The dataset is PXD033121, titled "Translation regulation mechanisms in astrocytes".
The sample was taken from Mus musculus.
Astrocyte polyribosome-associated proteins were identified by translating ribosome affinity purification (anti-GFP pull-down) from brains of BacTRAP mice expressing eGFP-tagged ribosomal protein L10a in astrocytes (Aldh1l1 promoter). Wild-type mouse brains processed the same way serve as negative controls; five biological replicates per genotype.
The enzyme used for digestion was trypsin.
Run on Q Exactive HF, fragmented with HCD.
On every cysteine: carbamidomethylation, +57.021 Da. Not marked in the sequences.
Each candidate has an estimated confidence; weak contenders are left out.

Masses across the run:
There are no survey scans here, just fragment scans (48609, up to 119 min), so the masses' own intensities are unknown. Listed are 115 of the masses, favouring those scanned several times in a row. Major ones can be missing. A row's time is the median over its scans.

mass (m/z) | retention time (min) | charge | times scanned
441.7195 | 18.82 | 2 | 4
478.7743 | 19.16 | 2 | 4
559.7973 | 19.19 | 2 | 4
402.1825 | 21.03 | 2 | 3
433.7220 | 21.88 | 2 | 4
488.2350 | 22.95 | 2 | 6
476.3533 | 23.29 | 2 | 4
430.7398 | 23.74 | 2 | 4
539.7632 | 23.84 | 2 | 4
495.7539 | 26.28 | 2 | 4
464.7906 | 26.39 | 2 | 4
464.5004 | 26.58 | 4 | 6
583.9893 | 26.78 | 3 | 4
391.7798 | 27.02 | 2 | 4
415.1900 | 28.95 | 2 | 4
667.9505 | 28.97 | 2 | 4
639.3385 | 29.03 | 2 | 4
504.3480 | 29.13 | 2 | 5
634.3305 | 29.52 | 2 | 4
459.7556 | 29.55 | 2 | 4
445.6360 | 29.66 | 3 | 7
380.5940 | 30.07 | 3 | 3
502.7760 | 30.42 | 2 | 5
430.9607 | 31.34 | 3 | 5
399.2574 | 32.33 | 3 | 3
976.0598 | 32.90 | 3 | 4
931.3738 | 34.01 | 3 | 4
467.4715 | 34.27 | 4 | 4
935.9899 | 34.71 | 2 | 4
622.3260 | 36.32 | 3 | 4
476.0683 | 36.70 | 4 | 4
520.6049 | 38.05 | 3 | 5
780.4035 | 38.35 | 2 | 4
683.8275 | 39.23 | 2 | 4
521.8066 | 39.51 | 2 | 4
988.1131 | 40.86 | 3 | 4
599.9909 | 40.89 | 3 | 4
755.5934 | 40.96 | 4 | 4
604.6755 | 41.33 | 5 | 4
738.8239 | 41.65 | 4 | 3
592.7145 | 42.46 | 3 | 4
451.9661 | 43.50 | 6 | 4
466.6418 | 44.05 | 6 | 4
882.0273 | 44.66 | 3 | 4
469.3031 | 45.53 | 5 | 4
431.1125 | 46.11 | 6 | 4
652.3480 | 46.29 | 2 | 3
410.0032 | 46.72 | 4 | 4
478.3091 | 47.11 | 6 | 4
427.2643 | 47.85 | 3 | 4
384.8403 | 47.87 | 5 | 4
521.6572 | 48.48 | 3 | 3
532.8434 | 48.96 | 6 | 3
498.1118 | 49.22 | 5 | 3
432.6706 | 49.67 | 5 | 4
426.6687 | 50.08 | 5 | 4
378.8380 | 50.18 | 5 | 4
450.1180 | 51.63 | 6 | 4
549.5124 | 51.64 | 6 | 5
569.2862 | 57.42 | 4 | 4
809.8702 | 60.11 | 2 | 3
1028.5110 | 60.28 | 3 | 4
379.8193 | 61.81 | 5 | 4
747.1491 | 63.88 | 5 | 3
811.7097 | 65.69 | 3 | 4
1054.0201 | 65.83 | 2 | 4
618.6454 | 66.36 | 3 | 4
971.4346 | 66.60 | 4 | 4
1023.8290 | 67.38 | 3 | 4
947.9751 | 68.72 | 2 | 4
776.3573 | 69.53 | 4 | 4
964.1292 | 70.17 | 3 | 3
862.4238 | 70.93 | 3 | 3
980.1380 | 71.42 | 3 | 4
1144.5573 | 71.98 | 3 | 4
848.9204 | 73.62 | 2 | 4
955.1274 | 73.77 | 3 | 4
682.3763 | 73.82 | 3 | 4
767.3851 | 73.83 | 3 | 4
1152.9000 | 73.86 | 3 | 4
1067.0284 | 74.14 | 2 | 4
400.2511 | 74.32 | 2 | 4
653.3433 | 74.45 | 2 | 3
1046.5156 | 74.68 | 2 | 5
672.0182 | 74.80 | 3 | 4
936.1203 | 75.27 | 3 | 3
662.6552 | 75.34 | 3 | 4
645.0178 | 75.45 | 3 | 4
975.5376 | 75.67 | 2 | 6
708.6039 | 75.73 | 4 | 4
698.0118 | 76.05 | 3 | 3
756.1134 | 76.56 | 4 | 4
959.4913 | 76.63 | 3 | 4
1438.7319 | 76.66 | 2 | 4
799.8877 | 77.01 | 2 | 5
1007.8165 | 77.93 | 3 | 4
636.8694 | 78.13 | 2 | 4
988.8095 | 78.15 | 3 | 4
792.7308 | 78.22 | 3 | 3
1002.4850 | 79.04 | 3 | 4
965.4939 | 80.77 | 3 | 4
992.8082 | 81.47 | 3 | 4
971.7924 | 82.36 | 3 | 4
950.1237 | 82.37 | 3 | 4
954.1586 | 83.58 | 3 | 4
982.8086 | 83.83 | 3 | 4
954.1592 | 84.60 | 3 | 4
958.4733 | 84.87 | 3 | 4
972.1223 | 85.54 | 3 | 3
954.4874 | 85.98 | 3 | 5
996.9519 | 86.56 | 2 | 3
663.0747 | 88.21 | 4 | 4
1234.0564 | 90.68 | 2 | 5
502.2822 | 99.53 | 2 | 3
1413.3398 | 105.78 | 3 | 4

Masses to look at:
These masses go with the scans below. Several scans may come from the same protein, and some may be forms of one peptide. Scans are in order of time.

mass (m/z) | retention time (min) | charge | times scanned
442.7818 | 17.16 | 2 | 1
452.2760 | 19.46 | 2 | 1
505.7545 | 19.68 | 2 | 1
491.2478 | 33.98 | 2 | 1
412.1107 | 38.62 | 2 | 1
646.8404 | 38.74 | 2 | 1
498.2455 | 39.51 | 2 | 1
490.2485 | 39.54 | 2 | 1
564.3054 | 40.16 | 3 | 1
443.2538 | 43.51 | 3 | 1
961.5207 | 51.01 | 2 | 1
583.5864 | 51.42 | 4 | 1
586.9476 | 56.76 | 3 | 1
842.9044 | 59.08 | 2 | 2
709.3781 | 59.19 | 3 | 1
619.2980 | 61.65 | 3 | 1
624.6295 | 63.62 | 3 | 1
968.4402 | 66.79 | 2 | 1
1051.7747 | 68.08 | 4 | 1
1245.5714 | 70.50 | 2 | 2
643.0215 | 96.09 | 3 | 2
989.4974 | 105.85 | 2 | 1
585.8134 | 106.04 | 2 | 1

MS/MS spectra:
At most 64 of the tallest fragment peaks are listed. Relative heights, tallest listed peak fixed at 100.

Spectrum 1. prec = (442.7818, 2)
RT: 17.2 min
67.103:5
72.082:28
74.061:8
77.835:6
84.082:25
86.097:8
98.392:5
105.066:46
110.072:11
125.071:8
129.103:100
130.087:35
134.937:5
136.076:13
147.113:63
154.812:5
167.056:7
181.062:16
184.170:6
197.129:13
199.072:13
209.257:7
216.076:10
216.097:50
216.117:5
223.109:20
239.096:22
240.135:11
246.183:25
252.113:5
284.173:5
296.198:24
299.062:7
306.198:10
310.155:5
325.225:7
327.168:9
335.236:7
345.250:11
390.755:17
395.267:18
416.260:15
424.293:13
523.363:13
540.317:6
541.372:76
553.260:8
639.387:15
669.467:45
Best match: SQKPVVVK (confident)
Ion assignments:
y1-H2O: 129.103
y5: 541.372
y1: 147.113
b2: 216.097
y6: 669.467
y1-NH3: 130.087
imm V: 72.082
imm K-NH3: 84.082
y2: 246.183
internal PVV: 296.198
internal PVVV: 395.267
y7-NH3++: 390.755
b6: 639.387
internal KPVV: 424.293
internal PV: 197.129
b2-NH3: 199.072
y3: 345.250
b3-NH3: 327.168
y6++: 335.236
internal KPV: 325.225
b5: 540.317

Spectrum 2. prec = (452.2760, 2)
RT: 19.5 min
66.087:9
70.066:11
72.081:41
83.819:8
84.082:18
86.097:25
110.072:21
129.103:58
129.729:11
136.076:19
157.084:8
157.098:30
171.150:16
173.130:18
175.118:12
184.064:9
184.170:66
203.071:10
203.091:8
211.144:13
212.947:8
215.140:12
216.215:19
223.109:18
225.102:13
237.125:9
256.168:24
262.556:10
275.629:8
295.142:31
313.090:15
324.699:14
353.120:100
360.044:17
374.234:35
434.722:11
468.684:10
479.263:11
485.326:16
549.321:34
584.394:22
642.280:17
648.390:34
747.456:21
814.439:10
Best match: GVVVVM(+15.99)KR (fairly confident)
Ion assignments:
a2: 129.103
imm V: 72.081
y6++: 374.234
y4: 549.321
y5: 648.390
b2: 157.098
b3: 256.168
y5-CH4SO: 584.394
y6: 747.456
imm K-NH3: 84.082
y4-CH4SO: 485.326
y5++: 324.699
y1: 175.118

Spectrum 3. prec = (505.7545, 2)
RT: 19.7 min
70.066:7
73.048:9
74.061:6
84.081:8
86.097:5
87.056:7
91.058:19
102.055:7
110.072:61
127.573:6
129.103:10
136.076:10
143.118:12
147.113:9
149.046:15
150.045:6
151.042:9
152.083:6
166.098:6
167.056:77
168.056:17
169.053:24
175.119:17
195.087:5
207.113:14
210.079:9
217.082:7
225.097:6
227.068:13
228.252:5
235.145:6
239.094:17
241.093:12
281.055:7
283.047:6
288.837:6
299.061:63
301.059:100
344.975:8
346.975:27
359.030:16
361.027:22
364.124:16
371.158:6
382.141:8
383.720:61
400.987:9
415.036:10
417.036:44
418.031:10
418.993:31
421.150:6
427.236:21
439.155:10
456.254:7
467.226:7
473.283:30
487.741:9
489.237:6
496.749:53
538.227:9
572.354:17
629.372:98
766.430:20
Best match: (+42.01)-DSHGVAQVR (leaning)
Ion assignments:
y6: 629.372
imm H: 110.072
y7++: 383.720
precursor-H2O++: 496.749
y4: 473.283
y8++: 427.236
y7: 766.430
y1: 175.119
y5: 572.354
b3-H2O: 364.124
b2-H2O: 227.068
b4: 439.155
b5: 538.227
b3: 382.141
a2: 217.082
y4-NH3: 456.254
b4-H2O: 421.150

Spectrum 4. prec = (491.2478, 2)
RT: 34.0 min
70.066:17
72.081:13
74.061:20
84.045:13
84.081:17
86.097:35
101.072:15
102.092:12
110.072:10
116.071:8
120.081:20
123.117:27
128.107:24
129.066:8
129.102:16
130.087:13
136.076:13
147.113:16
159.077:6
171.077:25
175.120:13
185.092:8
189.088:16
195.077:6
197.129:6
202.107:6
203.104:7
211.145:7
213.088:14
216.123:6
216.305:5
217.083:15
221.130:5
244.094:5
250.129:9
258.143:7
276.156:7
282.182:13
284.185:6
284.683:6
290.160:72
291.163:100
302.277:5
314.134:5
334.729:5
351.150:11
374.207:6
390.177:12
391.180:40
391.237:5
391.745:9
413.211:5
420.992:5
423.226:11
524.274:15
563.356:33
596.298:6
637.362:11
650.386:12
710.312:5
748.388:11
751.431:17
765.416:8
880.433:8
Best match: TDQLTFEK (confident)
Ion assignments:
imm L/I: 86.097
a1: 74.061
imm F: 120.081
imm K-NH3: 84.081
a2: 189.088
y1: 147.113
y1-H2O: 129.102
imm Q: 101.072
b2: 217.083
y4: 524.274
imm E-H2O: 84.045
y1-NH3: 130.087
y5: 637.362
y3: 423.226
y6-NH3: 748.388
y6: 765.416
y7: 880.433
y2: 276.156
y2-H2O: 258.143
y6-H2O++: 374.207

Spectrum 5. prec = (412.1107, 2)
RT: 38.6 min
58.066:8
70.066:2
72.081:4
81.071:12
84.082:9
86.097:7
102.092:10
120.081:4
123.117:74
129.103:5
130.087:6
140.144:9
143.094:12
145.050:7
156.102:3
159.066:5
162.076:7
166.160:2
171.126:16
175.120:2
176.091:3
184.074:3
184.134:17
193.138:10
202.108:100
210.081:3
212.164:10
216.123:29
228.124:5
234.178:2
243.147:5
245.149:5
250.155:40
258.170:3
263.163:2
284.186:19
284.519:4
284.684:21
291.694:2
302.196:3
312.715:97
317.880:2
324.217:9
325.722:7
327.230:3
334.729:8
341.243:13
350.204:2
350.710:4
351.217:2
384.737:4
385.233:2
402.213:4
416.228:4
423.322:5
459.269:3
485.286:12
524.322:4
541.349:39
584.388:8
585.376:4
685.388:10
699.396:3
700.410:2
Best match: unassigned

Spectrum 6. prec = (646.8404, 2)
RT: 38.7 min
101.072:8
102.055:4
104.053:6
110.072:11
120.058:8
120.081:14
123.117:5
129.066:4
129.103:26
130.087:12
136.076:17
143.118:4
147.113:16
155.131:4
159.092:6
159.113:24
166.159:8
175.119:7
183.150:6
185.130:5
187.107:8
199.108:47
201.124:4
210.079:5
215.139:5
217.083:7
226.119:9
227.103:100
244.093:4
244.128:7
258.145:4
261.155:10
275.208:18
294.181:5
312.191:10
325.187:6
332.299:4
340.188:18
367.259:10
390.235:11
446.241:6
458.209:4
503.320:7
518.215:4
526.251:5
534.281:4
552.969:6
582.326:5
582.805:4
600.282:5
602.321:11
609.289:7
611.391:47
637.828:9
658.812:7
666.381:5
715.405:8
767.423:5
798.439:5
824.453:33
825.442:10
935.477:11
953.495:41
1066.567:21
Best match: (+26.02)-EAIEGTYIDKK (fairly confident)
Ion assignments:
b2: 227.103
a2: 199.108
y8: 953.495
y7: 824.453
y1-H2O: 129.103
y9: 1066.567
b3: 340.188
y2: 275.208
imm Y: 136.076
y1: 147.113
y1-NH3: 130.087
y8-H2O: 935.477
y3: 390.235
a3: 312.191
precursor-H2O++: 637.828
internal DK: 244.128
y4: 503.320
b6-H2O: 609.289
y6: 767.423
internal AI: 185.130
y5: 666.381
b5: 526.251
imm E: 102.055

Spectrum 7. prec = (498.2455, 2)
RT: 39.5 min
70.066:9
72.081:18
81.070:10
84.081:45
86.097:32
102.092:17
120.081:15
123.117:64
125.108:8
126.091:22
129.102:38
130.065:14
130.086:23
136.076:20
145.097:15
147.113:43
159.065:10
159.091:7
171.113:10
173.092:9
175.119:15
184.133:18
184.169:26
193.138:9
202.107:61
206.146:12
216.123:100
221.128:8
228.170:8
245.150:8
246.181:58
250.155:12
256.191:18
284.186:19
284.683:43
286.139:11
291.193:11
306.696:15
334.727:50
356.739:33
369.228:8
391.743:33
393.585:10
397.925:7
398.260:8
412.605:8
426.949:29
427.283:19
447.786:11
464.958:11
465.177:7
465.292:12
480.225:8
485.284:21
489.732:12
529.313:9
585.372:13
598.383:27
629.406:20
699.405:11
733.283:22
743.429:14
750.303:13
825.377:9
Best match: (+42.01)-KDWYDVK (leaning) / K(+42.01)DWYDVK (doubtful)
Ion assignments, assuming the first:
y2: 246.181
imm K-NH3: 84.081
y1: 147.113
y1-H2O: 129.102
y1-NH3: 130.086
b5-NH3: 733.283
imm Y: 136.076
imm V: 72.081
b5: 750.303
precursor-NH3++: 489.732
b2: 286.139
b1: 171.113
y6: 825.377
y2-H2O: 228.170
imm W: 159.091

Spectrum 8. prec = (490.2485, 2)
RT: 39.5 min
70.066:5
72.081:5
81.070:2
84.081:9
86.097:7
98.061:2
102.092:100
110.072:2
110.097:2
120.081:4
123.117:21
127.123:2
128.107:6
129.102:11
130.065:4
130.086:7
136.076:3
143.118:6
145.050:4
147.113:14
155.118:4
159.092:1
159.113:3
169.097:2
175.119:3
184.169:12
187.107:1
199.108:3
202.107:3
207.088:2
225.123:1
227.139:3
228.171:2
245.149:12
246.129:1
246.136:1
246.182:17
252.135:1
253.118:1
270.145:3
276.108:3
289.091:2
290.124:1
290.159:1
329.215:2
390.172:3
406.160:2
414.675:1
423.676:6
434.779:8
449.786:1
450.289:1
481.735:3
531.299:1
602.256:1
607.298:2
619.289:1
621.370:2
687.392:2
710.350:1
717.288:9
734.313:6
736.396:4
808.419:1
Best match: (+26.02)-KDWYDVK (fairly confident)
Ion assignments:
y2: 246.182
y1: 147.113
y1-H2O: 129.102
imm K-NH3: 84.081
b5-NH3: 717.288
y1-NH3: 130.086
b5: 734.313
imm V: 72.081
b1: 155.118
b2: 270.145
imm Y: 136.076
precursor-NH3++: 481.735
y2-H2O: 228.171
a1: 127.123
y5: 710.350
b4: 619.289
imm W: 159.092
b4-NH3: 602.256
b2-H2O: 252.135
b2-NH3: 253.118

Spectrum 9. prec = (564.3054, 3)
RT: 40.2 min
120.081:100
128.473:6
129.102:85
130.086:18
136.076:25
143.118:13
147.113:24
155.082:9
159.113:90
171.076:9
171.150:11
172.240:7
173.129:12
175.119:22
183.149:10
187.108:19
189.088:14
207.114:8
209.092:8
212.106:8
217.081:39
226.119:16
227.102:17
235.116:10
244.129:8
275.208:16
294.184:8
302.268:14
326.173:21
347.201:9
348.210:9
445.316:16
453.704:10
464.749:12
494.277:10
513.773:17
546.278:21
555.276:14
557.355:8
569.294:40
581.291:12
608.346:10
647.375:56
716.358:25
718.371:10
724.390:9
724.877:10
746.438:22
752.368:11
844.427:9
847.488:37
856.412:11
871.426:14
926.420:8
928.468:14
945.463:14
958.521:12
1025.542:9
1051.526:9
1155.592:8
Best match: KDPEVFQTVSDGLKK (confident)
Ion assignments:
imm F: 120.081
internal VS-CO: 159.113
y1-H2O: 129.102
y6: 647.375
b5: 569.294
y8: 847.488
b6: 716.358
y1: 147.113
y7: 746.438
internal PEV: 326.173
internal VS: 187.108
y1-NH3: 130.086
b9-H2O++: 513.773
b2-NH3: 227.102
y4: 445.316
y2: 275.208
b2-H2O: 226.119
b8: 945.463
y9-NH3: 958.521
b7: 844.427
y13++: 724.390
b2: 244.129

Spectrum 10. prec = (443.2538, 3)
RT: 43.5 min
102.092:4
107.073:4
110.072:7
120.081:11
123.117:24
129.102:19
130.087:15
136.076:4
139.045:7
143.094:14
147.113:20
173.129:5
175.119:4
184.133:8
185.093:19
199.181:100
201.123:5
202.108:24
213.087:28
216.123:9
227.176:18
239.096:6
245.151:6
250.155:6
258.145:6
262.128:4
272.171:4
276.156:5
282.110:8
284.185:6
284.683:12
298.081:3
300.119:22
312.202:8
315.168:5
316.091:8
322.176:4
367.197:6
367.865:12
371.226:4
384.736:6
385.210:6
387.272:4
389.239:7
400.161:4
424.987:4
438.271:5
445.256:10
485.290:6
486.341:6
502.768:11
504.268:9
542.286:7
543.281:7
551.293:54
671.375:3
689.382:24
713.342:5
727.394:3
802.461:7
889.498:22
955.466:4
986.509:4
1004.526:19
Best match: LIPDSIGKDIEK (confident)
Ion assignments:
a2: 199.181
y10++: 551.293
internal PD: 213.087
y6: 689.382
y8: 889.498
internal PDS: 300.119
y1: 147.113
internal PD-CO: 185.093
y9: 1004.526
y1-H2O: 129.102
b2: 227.176
y1-NH3: 130.087
y10+++: 367.865
y9++: 502.768
y8++: 445.256
y4: 504.268
internal PDS-H2O: 282.110
y7: 802.461
y3: 389.239
y10-H2O++: 542.286
y2-H2O: 258.145
internal SI: 201.123
y2: 276.156
internal SI-CO: 173.129
y3-H2O: 371.226
y9-H2O: 986.509
y6-H2O: 671.375

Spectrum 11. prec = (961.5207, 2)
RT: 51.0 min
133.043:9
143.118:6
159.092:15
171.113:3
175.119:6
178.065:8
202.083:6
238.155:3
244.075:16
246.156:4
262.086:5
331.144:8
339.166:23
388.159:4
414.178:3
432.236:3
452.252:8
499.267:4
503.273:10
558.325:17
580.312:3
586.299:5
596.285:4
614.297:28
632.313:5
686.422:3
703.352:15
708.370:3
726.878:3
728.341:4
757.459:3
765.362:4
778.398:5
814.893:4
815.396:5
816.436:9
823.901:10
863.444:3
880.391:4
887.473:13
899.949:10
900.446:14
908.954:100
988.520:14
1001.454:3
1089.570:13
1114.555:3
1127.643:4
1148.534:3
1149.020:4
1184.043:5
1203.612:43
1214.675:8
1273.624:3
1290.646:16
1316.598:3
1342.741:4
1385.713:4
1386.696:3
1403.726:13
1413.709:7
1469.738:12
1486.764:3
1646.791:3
Best match: (-17.03)-QVQLQQSGAELAKPGASVK (fairly confident)
Ion assignments:
b3: 339.166
y6: 558.325
b4: 452.252
y13: 1214.675
y14: 1342.741
y12: 1127.643
b5: 580.312
b6: 708.370
y7: 686.422
y8: 757.459

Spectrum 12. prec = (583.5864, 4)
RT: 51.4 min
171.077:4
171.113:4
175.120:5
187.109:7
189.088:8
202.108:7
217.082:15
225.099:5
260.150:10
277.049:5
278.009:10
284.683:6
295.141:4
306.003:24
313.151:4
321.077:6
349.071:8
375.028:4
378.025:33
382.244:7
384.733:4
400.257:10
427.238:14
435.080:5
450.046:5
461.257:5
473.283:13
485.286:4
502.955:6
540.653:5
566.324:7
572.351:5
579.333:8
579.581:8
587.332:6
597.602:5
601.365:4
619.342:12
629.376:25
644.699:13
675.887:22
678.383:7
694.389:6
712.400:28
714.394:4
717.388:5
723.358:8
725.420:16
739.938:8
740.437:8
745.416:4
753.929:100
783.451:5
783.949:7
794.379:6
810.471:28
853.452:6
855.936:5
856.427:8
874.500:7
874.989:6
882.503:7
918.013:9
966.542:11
Best match: KGLTPSQIGVILRDSHGVAQVR (confident)
Ion assignments:
y14++: 753.929
y15++: 810.471
b7: 712.400
y6: 629.376
y12++: 675.887
y13++: 725.420
y8++: 427.238
y18+++: 644.699
y4: 473.283
y11++: 619.342
y18++: 966.542
b4: 400.257
y17++: 918.013
b14++ isotope: 740.437
precursor-NH3++++ isotope: 579.581
b14++: 739.938
precursor-NH3++++: 579.333
b4-H2O: 382.244
b9: 882.503
y16++: 874.500
b15++ isotope: 783.949
b6-H2O: 566.324
y19+++: 678.383
y14+++: 502.955
b7-H2O: 694.389
b17+++: 587.332
b15++: 783.451
internal SH: 225.099
y5: 572.351
y15+++: 540.653
y1: 175.120
internal GL: 171.113
y14-NH3++: 745.416
internal PSQ: 313.151
internal PSQ-H2O: 295.141

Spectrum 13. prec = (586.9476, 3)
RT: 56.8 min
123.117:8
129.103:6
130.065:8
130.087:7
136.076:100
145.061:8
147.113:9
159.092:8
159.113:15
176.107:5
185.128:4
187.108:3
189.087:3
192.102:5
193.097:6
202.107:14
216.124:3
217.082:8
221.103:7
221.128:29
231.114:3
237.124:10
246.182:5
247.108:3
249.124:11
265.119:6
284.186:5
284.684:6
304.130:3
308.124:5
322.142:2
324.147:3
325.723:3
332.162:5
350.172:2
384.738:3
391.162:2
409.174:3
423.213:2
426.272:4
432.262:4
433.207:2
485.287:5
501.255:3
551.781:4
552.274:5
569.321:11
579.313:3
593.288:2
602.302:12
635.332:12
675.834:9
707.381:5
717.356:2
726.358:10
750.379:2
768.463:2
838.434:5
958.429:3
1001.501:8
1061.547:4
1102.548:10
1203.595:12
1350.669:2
Best match: SGYTLTSYWMHWVK (confident)
Ion assignments:
imm Y: 136.076
y4: 569.321
y11++: 726.358
y10++: 675.834
y1: 147.113
b2: 145.061
imm W: 159.092
y1-NH3: 130.087
y1-H2O: 129.103
b3: 308.124
y2: 246.182
y3: 432.262
b4: 409.174
internal GYT-H2O: 304.130
y11-H2O++: 717.356
internal HWV: 423.213
y10: 1350.669
internal GYT: 322.142
b4-H2O: 391.162

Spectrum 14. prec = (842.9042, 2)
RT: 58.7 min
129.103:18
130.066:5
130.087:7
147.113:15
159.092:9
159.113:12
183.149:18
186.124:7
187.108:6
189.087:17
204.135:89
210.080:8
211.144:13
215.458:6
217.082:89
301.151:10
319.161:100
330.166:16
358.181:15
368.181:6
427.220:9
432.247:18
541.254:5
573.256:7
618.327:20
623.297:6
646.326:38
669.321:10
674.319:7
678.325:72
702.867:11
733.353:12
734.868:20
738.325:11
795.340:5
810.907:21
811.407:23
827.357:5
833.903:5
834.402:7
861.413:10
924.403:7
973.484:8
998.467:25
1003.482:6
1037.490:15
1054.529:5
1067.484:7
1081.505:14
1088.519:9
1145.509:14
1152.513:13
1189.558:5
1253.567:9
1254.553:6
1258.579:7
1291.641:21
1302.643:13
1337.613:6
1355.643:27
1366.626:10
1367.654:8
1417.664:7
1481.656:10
Best match: K(+27.99)TDAPQPDVKDEEGK (doubtful) / KT(+27.99)DAPQPDVKDEEGK (doubtful)
Ion assignments, assuming the first:
y2: 204.135
a1: 129.103
y1: 147.113
b6: 669.321
y1-NH3: 130.087
precursor-H2O++ isotope: 834.402
y2-H2O: 186.124
y2-NH3: 187.108
precursor-H2O++: 833.903

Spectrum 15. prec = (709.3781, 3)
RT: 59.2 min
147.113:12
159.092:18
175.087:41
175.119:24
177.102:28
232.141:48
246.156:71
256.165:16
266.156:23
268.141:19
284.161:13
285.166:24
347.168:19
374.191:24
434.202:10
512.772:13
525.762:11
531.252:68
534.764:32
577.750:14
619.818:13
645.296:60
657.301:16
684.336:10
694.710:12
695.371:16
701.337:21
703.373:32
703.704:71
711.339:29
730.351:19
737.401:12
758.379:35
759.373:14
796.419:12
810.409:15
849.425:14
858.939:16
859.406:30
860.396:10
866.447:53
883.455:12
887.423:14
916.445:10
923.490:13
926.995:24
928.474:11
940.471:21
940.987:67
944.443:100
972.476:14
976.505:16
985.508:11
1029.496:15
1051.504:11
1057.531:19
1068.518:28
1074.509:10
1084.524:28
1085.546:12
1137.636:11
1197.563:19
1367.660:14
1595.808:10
Best match: GPVREGDVLTLLESEREAR (confident)
Ion assignments:
y2: 246.156
precursor-NH3+++: 703.704
b17++: 940.987
precursor-H2O+++: 703.373
b7: 711.339
y1: 175.119
y6++: 374.191
y4++: 266.156
y6-NH3: 730.351
b7-H2O++: 347.168
y15++: 858.939
b18++: 976.505
b8: 810.409
y8-NH3: 972.476
b10++: 512.772
b9: 923.490
y9-NH3: 1085.546
y16-NH3++: 928.474
b11: 1137.636
b15: 1595.808

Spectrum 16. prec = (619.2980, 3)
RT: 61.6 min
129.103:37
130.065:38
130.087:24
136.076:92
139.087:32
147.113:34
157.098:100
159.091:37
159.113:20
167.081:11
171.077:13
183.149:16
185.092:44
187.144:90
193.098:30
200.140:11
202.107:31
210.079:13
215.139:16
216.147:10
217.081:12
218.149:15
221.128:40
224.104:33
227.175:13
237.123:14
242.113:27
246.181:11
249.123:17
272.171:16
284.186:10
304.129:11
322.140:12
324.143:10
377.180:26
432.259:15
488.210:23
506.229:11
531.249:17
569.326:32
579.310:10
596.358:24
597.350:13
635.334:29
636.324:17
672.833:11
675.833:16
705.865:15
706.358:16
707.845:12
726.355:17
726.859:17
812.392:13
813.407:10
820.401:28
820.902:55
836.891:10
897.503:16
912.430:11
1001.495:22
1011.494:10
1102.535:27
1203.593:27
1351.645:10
Compared with scan 13, the neutral mass is about 97.05 Da heavier. Shared peaks include scan 13's y1, y2, y3, y4, y10++ and y11++. Shifted by that mass: scan 13's b2 to 242.113 (b3 here), b4 to 506.229 (b5 here).
Best match: (+26.02)-ASGYTLTSYWMHWVK (fairly confident)
Ion assignments:
a2: 157.098
imm Y: 136.076
b2: 185.092
y1-H2O: 129.103
imm W: 159.091
y1: 147.113
b3-H2O: 224.104
y4: 569.326
b3: 242.113
y1-NH3: 130.087
b5-H2O: 488.210
y11++ isotope: 726.859
y11++: 726.355
y10++: 675.833
y3: 432.259
internal GYT: 322.140
internal GYT-H2O: 304.129
y2: 246.181
b5: 506.229
b2-H2O: 167.081

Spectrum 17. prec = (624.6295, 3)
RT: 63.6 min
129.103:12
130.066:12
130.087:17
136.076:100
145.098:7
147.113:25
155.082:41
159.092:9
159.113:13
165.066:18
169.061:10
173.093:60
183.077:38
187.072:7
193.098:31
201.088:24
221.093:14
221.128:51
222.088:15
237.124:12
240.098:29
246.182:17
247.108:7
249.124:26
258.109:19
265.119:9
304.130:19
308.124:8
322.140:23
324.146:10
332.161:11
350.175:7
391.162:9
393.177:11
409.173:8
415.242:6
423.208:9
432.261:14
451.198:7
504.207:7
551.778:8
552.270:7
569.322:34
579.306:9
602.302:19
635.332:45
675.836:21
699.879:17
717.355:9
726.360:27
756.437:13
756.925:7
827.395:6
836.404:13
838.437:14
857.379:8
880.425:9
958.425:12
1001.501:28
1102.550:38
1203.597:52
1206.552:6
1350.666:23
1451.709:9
Relative to scan 16, this peptide measures about 15.99 Da heavier. Recurring here: scan 16's y1, y2, y3, y4, y10++ and y11++. Shifted by that mass: scan 16's b2 to 201.088, b3 to 258.109.
Best match: (+42.01)-ASGYTLTSYWMHWVK (leaning)
Ion assignments:
imm Y: 136.076
a2: 173.093
b2-H2O: 183.077
y4: 569.322
internal GY-CO: 193.098
b3-H2O: 240.098
y11++: 726.360
y1: 147.113
b2: 201.088
y10: 1350.666
internal GYT: 322.140
y10++: 675.836
internal GYT-H2O: 304.130
b3: 258.109
y2: 246.182
y1-NH3: 130.087
y3: 432.261
internal GY: 221.093
y13++: 836.404
y1-H2O: 129.103
internal YT-CO: 237.124
internal HW: 324.146
internal YT: 265.119
imm W: 159.092
y11: 1451.709
y11-H2O++: 717.355
internal SGY: 308.124
internal SGYT: 409.173
internal YT-H2O: 247.108
b5-H2O: 504.207
y13-H2O++: 827.395

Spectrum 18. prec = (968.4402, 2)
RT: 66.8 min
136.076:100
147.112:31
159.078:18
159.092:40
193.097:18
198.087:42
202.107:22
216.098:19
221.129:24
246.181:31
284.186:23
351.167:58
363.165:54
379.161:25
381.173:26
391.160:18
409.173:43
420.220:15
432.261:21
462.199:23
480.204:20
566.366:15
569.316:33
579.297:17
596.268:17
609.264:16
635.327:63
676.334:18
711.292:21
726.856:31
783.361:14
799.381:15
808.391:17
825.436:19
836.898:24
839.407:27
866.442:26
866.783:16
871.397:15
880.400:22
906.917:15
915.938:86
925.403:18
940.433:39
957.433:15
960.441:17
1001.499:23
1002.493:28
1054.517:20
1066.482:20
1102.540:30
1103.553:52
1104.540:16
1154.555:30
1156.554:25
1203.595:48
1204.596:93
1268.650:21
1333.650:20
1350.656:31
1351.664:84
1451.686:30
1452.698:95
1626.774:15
Best match: not identified

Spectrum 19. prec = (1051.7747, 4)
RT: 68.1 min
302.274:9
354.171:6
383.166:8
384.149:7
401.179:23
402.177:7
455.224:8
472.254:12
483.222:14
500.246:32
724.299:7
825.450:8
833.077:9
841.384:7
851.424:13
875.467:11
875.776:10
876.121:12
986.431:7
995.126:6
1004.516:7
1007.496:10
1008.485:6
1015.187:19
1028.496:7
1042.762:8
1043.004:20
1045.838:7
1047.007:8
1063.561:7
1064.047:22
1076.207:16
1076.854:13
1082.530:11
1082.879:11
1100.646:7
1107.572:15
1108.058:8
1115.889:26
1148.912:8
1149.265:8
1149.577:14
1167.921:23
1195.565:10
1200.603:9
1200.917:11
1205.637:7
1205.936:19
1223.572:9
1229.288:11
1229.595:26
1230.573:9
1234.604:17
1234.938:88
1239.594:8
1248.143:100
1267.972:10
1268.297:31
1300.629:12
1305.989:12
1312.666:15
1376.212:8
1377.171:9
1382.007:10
Best match: no peptide assigned

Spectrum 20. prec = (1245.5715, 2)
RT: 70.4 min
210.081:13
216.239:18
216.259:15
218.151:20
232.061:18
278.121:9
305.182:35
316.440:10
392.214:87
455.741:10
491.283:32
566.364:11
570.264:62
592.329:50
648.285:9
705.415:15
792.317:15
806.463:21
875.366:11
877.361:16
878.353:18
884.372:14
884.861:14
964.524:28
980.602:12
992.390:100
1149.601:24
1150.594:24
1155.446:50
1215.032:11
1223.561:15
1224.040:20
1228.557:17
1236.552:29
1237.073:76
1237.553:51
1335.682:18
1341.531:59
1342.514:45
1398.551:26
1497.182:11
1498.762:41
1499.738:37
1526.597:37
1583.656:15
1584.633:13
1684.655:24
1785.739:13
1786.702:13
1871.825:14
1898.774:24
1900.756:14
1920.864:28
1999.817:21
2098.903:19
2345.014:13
Best match: not identified

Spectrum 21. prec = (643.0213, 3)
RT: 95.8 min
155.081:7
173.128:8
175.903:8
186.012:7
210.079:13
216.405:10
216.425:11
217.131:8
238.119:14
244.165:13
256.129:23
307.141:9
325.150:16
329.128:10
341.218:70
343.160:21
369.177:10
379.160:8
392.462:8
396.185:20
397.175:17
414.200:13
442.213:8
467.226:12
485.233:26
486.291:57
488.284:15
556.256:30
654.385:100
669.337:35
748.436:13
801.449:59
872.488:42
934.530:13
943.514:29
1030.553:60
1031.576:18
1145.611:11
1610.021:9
Best match: CPALNLLGGPSVFIFPPK (leaning)
Ion assignments:
y3: 341.218
b6: 669.337
b5: 556.256
y9: 1031.576
y4: 488.284
y2: 244.165
y8: 934.530
y6: 748.436
b3: 329.128
b4: 442.213

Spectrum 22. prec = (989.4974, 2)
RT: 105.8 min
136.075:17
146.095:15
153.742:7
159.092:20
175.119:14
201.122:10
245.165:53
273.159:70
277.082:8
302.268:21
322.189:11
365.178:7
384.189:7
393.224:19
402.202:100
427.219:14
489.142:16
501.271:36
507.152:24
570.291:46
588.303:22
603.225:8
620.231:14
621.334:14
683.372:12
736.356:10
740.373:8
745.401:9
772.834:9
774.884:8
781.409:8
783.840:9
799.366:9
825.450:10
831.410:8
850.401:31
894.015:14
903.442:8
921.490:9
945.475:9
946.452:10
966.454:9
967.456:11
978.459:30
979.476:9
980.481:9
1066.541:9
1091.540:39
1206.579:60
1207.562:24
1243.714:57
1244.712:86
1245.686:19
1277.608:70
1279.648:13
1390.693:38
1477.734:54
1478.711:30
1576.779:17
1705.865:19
Best match: (+26.02)-VFEVSLADLQNDEVAFR (fairly confident)
Ion assignments:
b3: 402.202
y11: 1277.608
b2: 273.159
y10: 1206.579
y13: 1477.734
a2: 245.165
b5-H2O: 570.291
y9: 1091.540
y12: 1390.693
b4: 501.271
y7: 850.401
y8: 978.459
b5: 588.303
y3: 393.224
y15: 1705.865
y14: 1576.779
y1: 175.119
y5: 621.334
b6-H2O: 683.372
y2: 322.189
internal SL: 201.122
y6: 736.356
precursor-H2O++: 980.481
b3-H2O: 384.189

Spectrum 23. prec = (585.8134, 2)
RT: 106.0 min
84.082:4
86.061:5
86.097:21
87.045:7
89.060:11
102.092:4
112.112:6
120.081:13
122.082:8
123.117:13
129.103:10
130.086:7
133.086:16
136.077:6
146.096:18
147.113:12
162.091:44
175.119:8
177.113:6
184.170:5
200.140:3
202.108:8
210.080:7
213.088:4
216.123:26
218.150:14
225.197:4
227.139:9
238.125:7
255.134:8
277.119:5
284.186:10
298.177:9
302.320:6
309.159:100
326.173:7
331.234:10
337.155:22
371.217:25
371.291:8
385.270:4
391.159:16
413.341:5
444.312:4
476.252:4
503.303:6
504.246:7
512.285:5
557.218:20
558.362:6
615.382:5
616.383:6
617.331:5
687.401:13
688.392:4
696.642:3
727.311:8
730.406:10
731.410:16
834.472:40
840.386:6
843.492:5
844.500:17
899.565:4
Best match: (+26.02)-FYFENLLAK (leaning)
Ion assignments:
a2: 309.159
y7: 834.472
b2: 337.155
imm L/I: 86.097
a1: 146.096
internal FEN: 391.159
y2: 218.150
imm F: 120.081
y6: 687.401
y1: 147.113
y3: 331.234
y1-H2O: 129.103
b5: 727.311
internal FENL: 504.246
y1-NH3: 130.086
b6: 840.386
y5: 558.362
imm Y: 136.077
internal FE: 277.119
imm K-NH3: 84.082
y2-H2O: 200.140

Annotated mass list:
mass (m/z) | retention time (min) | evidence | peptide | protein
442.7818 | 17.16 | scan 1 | SQKPVVVK | Rpl28
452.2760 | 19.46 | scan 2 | GVVVVM(+15.99)KR | Rpl28
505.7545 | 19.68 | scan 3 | (+42.01)-DSHGVAQVR (uncertain) | Rps13, if the peptide is right
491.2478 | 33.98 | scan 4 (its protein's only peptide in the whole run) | TDQLTFEK | Dusp12 (rests on one peptide)
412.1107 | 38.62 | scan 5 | unknown | -
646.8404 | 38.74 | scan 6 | (+26.02)-EAIEGTYIDKK | Rps11
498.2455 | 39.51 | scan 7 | (+42.01)-KDWYDVK (site uncertain) | Rps3a
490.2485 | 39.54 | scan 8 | (+26.02)-KDWYDVK | Rps3a
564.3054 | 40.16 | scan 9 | KDPEVFQTVSDGLKK | Ehd3
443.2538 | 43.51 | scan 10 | LIPDSIGKDIEK | Rps3a
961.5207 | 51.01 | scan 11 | (-17.03)-QVQLQQSGAELAKPGASVK | a variant or close relative of Monoclonal 11D8 anti-human butyrylcholinesterase (BChE) heavy chain (A0A0M4KM70)
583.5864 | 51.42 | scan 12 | KGLTPSQIGVILRDSHGVAQVR | Rps13
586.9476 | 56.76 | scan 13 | SGYTLTSYWMHWVK | HC protein (A0A0C6E3V3)
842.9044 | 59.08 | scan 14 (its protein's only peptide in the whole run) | K(+27.99)TDAPQPDVKDEEGK (only a guess) | Canx, if the peptide is right (rests on one peptide)
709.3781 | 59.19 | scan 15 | GPVREGDVLTLLESEREAR | Rps28
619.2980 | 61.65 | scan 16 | (+26.02)-ASGYTLTSYWMHWVK | HC protein (A0A0C6E3V3)
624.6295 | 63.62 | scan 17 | (+42.01)-ASGYTLTSYWMHWVK (uncertain) | HC protein (A0A0C6E3V3), if the peptide is right
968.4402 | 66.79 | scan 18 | unknown | -
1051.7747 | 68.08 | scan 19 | unknown | -
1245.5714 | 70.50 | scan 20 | unknown | -
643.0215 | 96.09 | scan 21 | CPALNLLGGPSVFIFPPK (uncertain) | -
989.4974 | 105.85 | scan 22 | (+26.02)-VFEVSLADLQNDEVAFR | Rps3a
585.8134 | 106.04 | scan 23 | (+26.02)-FYFENLLAK (uncertain) | Camk2b, if the peptide is right

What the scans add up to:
- Scans 1 and 2: 2 peptides of Large ribosomal subunit protein eL28 (Rpl28, P41105). These scans cover residues 59-66 and 120-127 of its 137 residues.
- Scans 7, 8, 10 and 22: 3 peptides of Small ribosomal subunit protein eS1 (Rps3a, P97351). These scans cover residues 28-34, 66-82 and 188-199 of its 264 residues.
- Scans 13 and 16: 2 peptides of HC protein (HC, A0A0C6E3V3). These scans cover residues 43-57 of its 463 residues. Scan 17 may belong here too.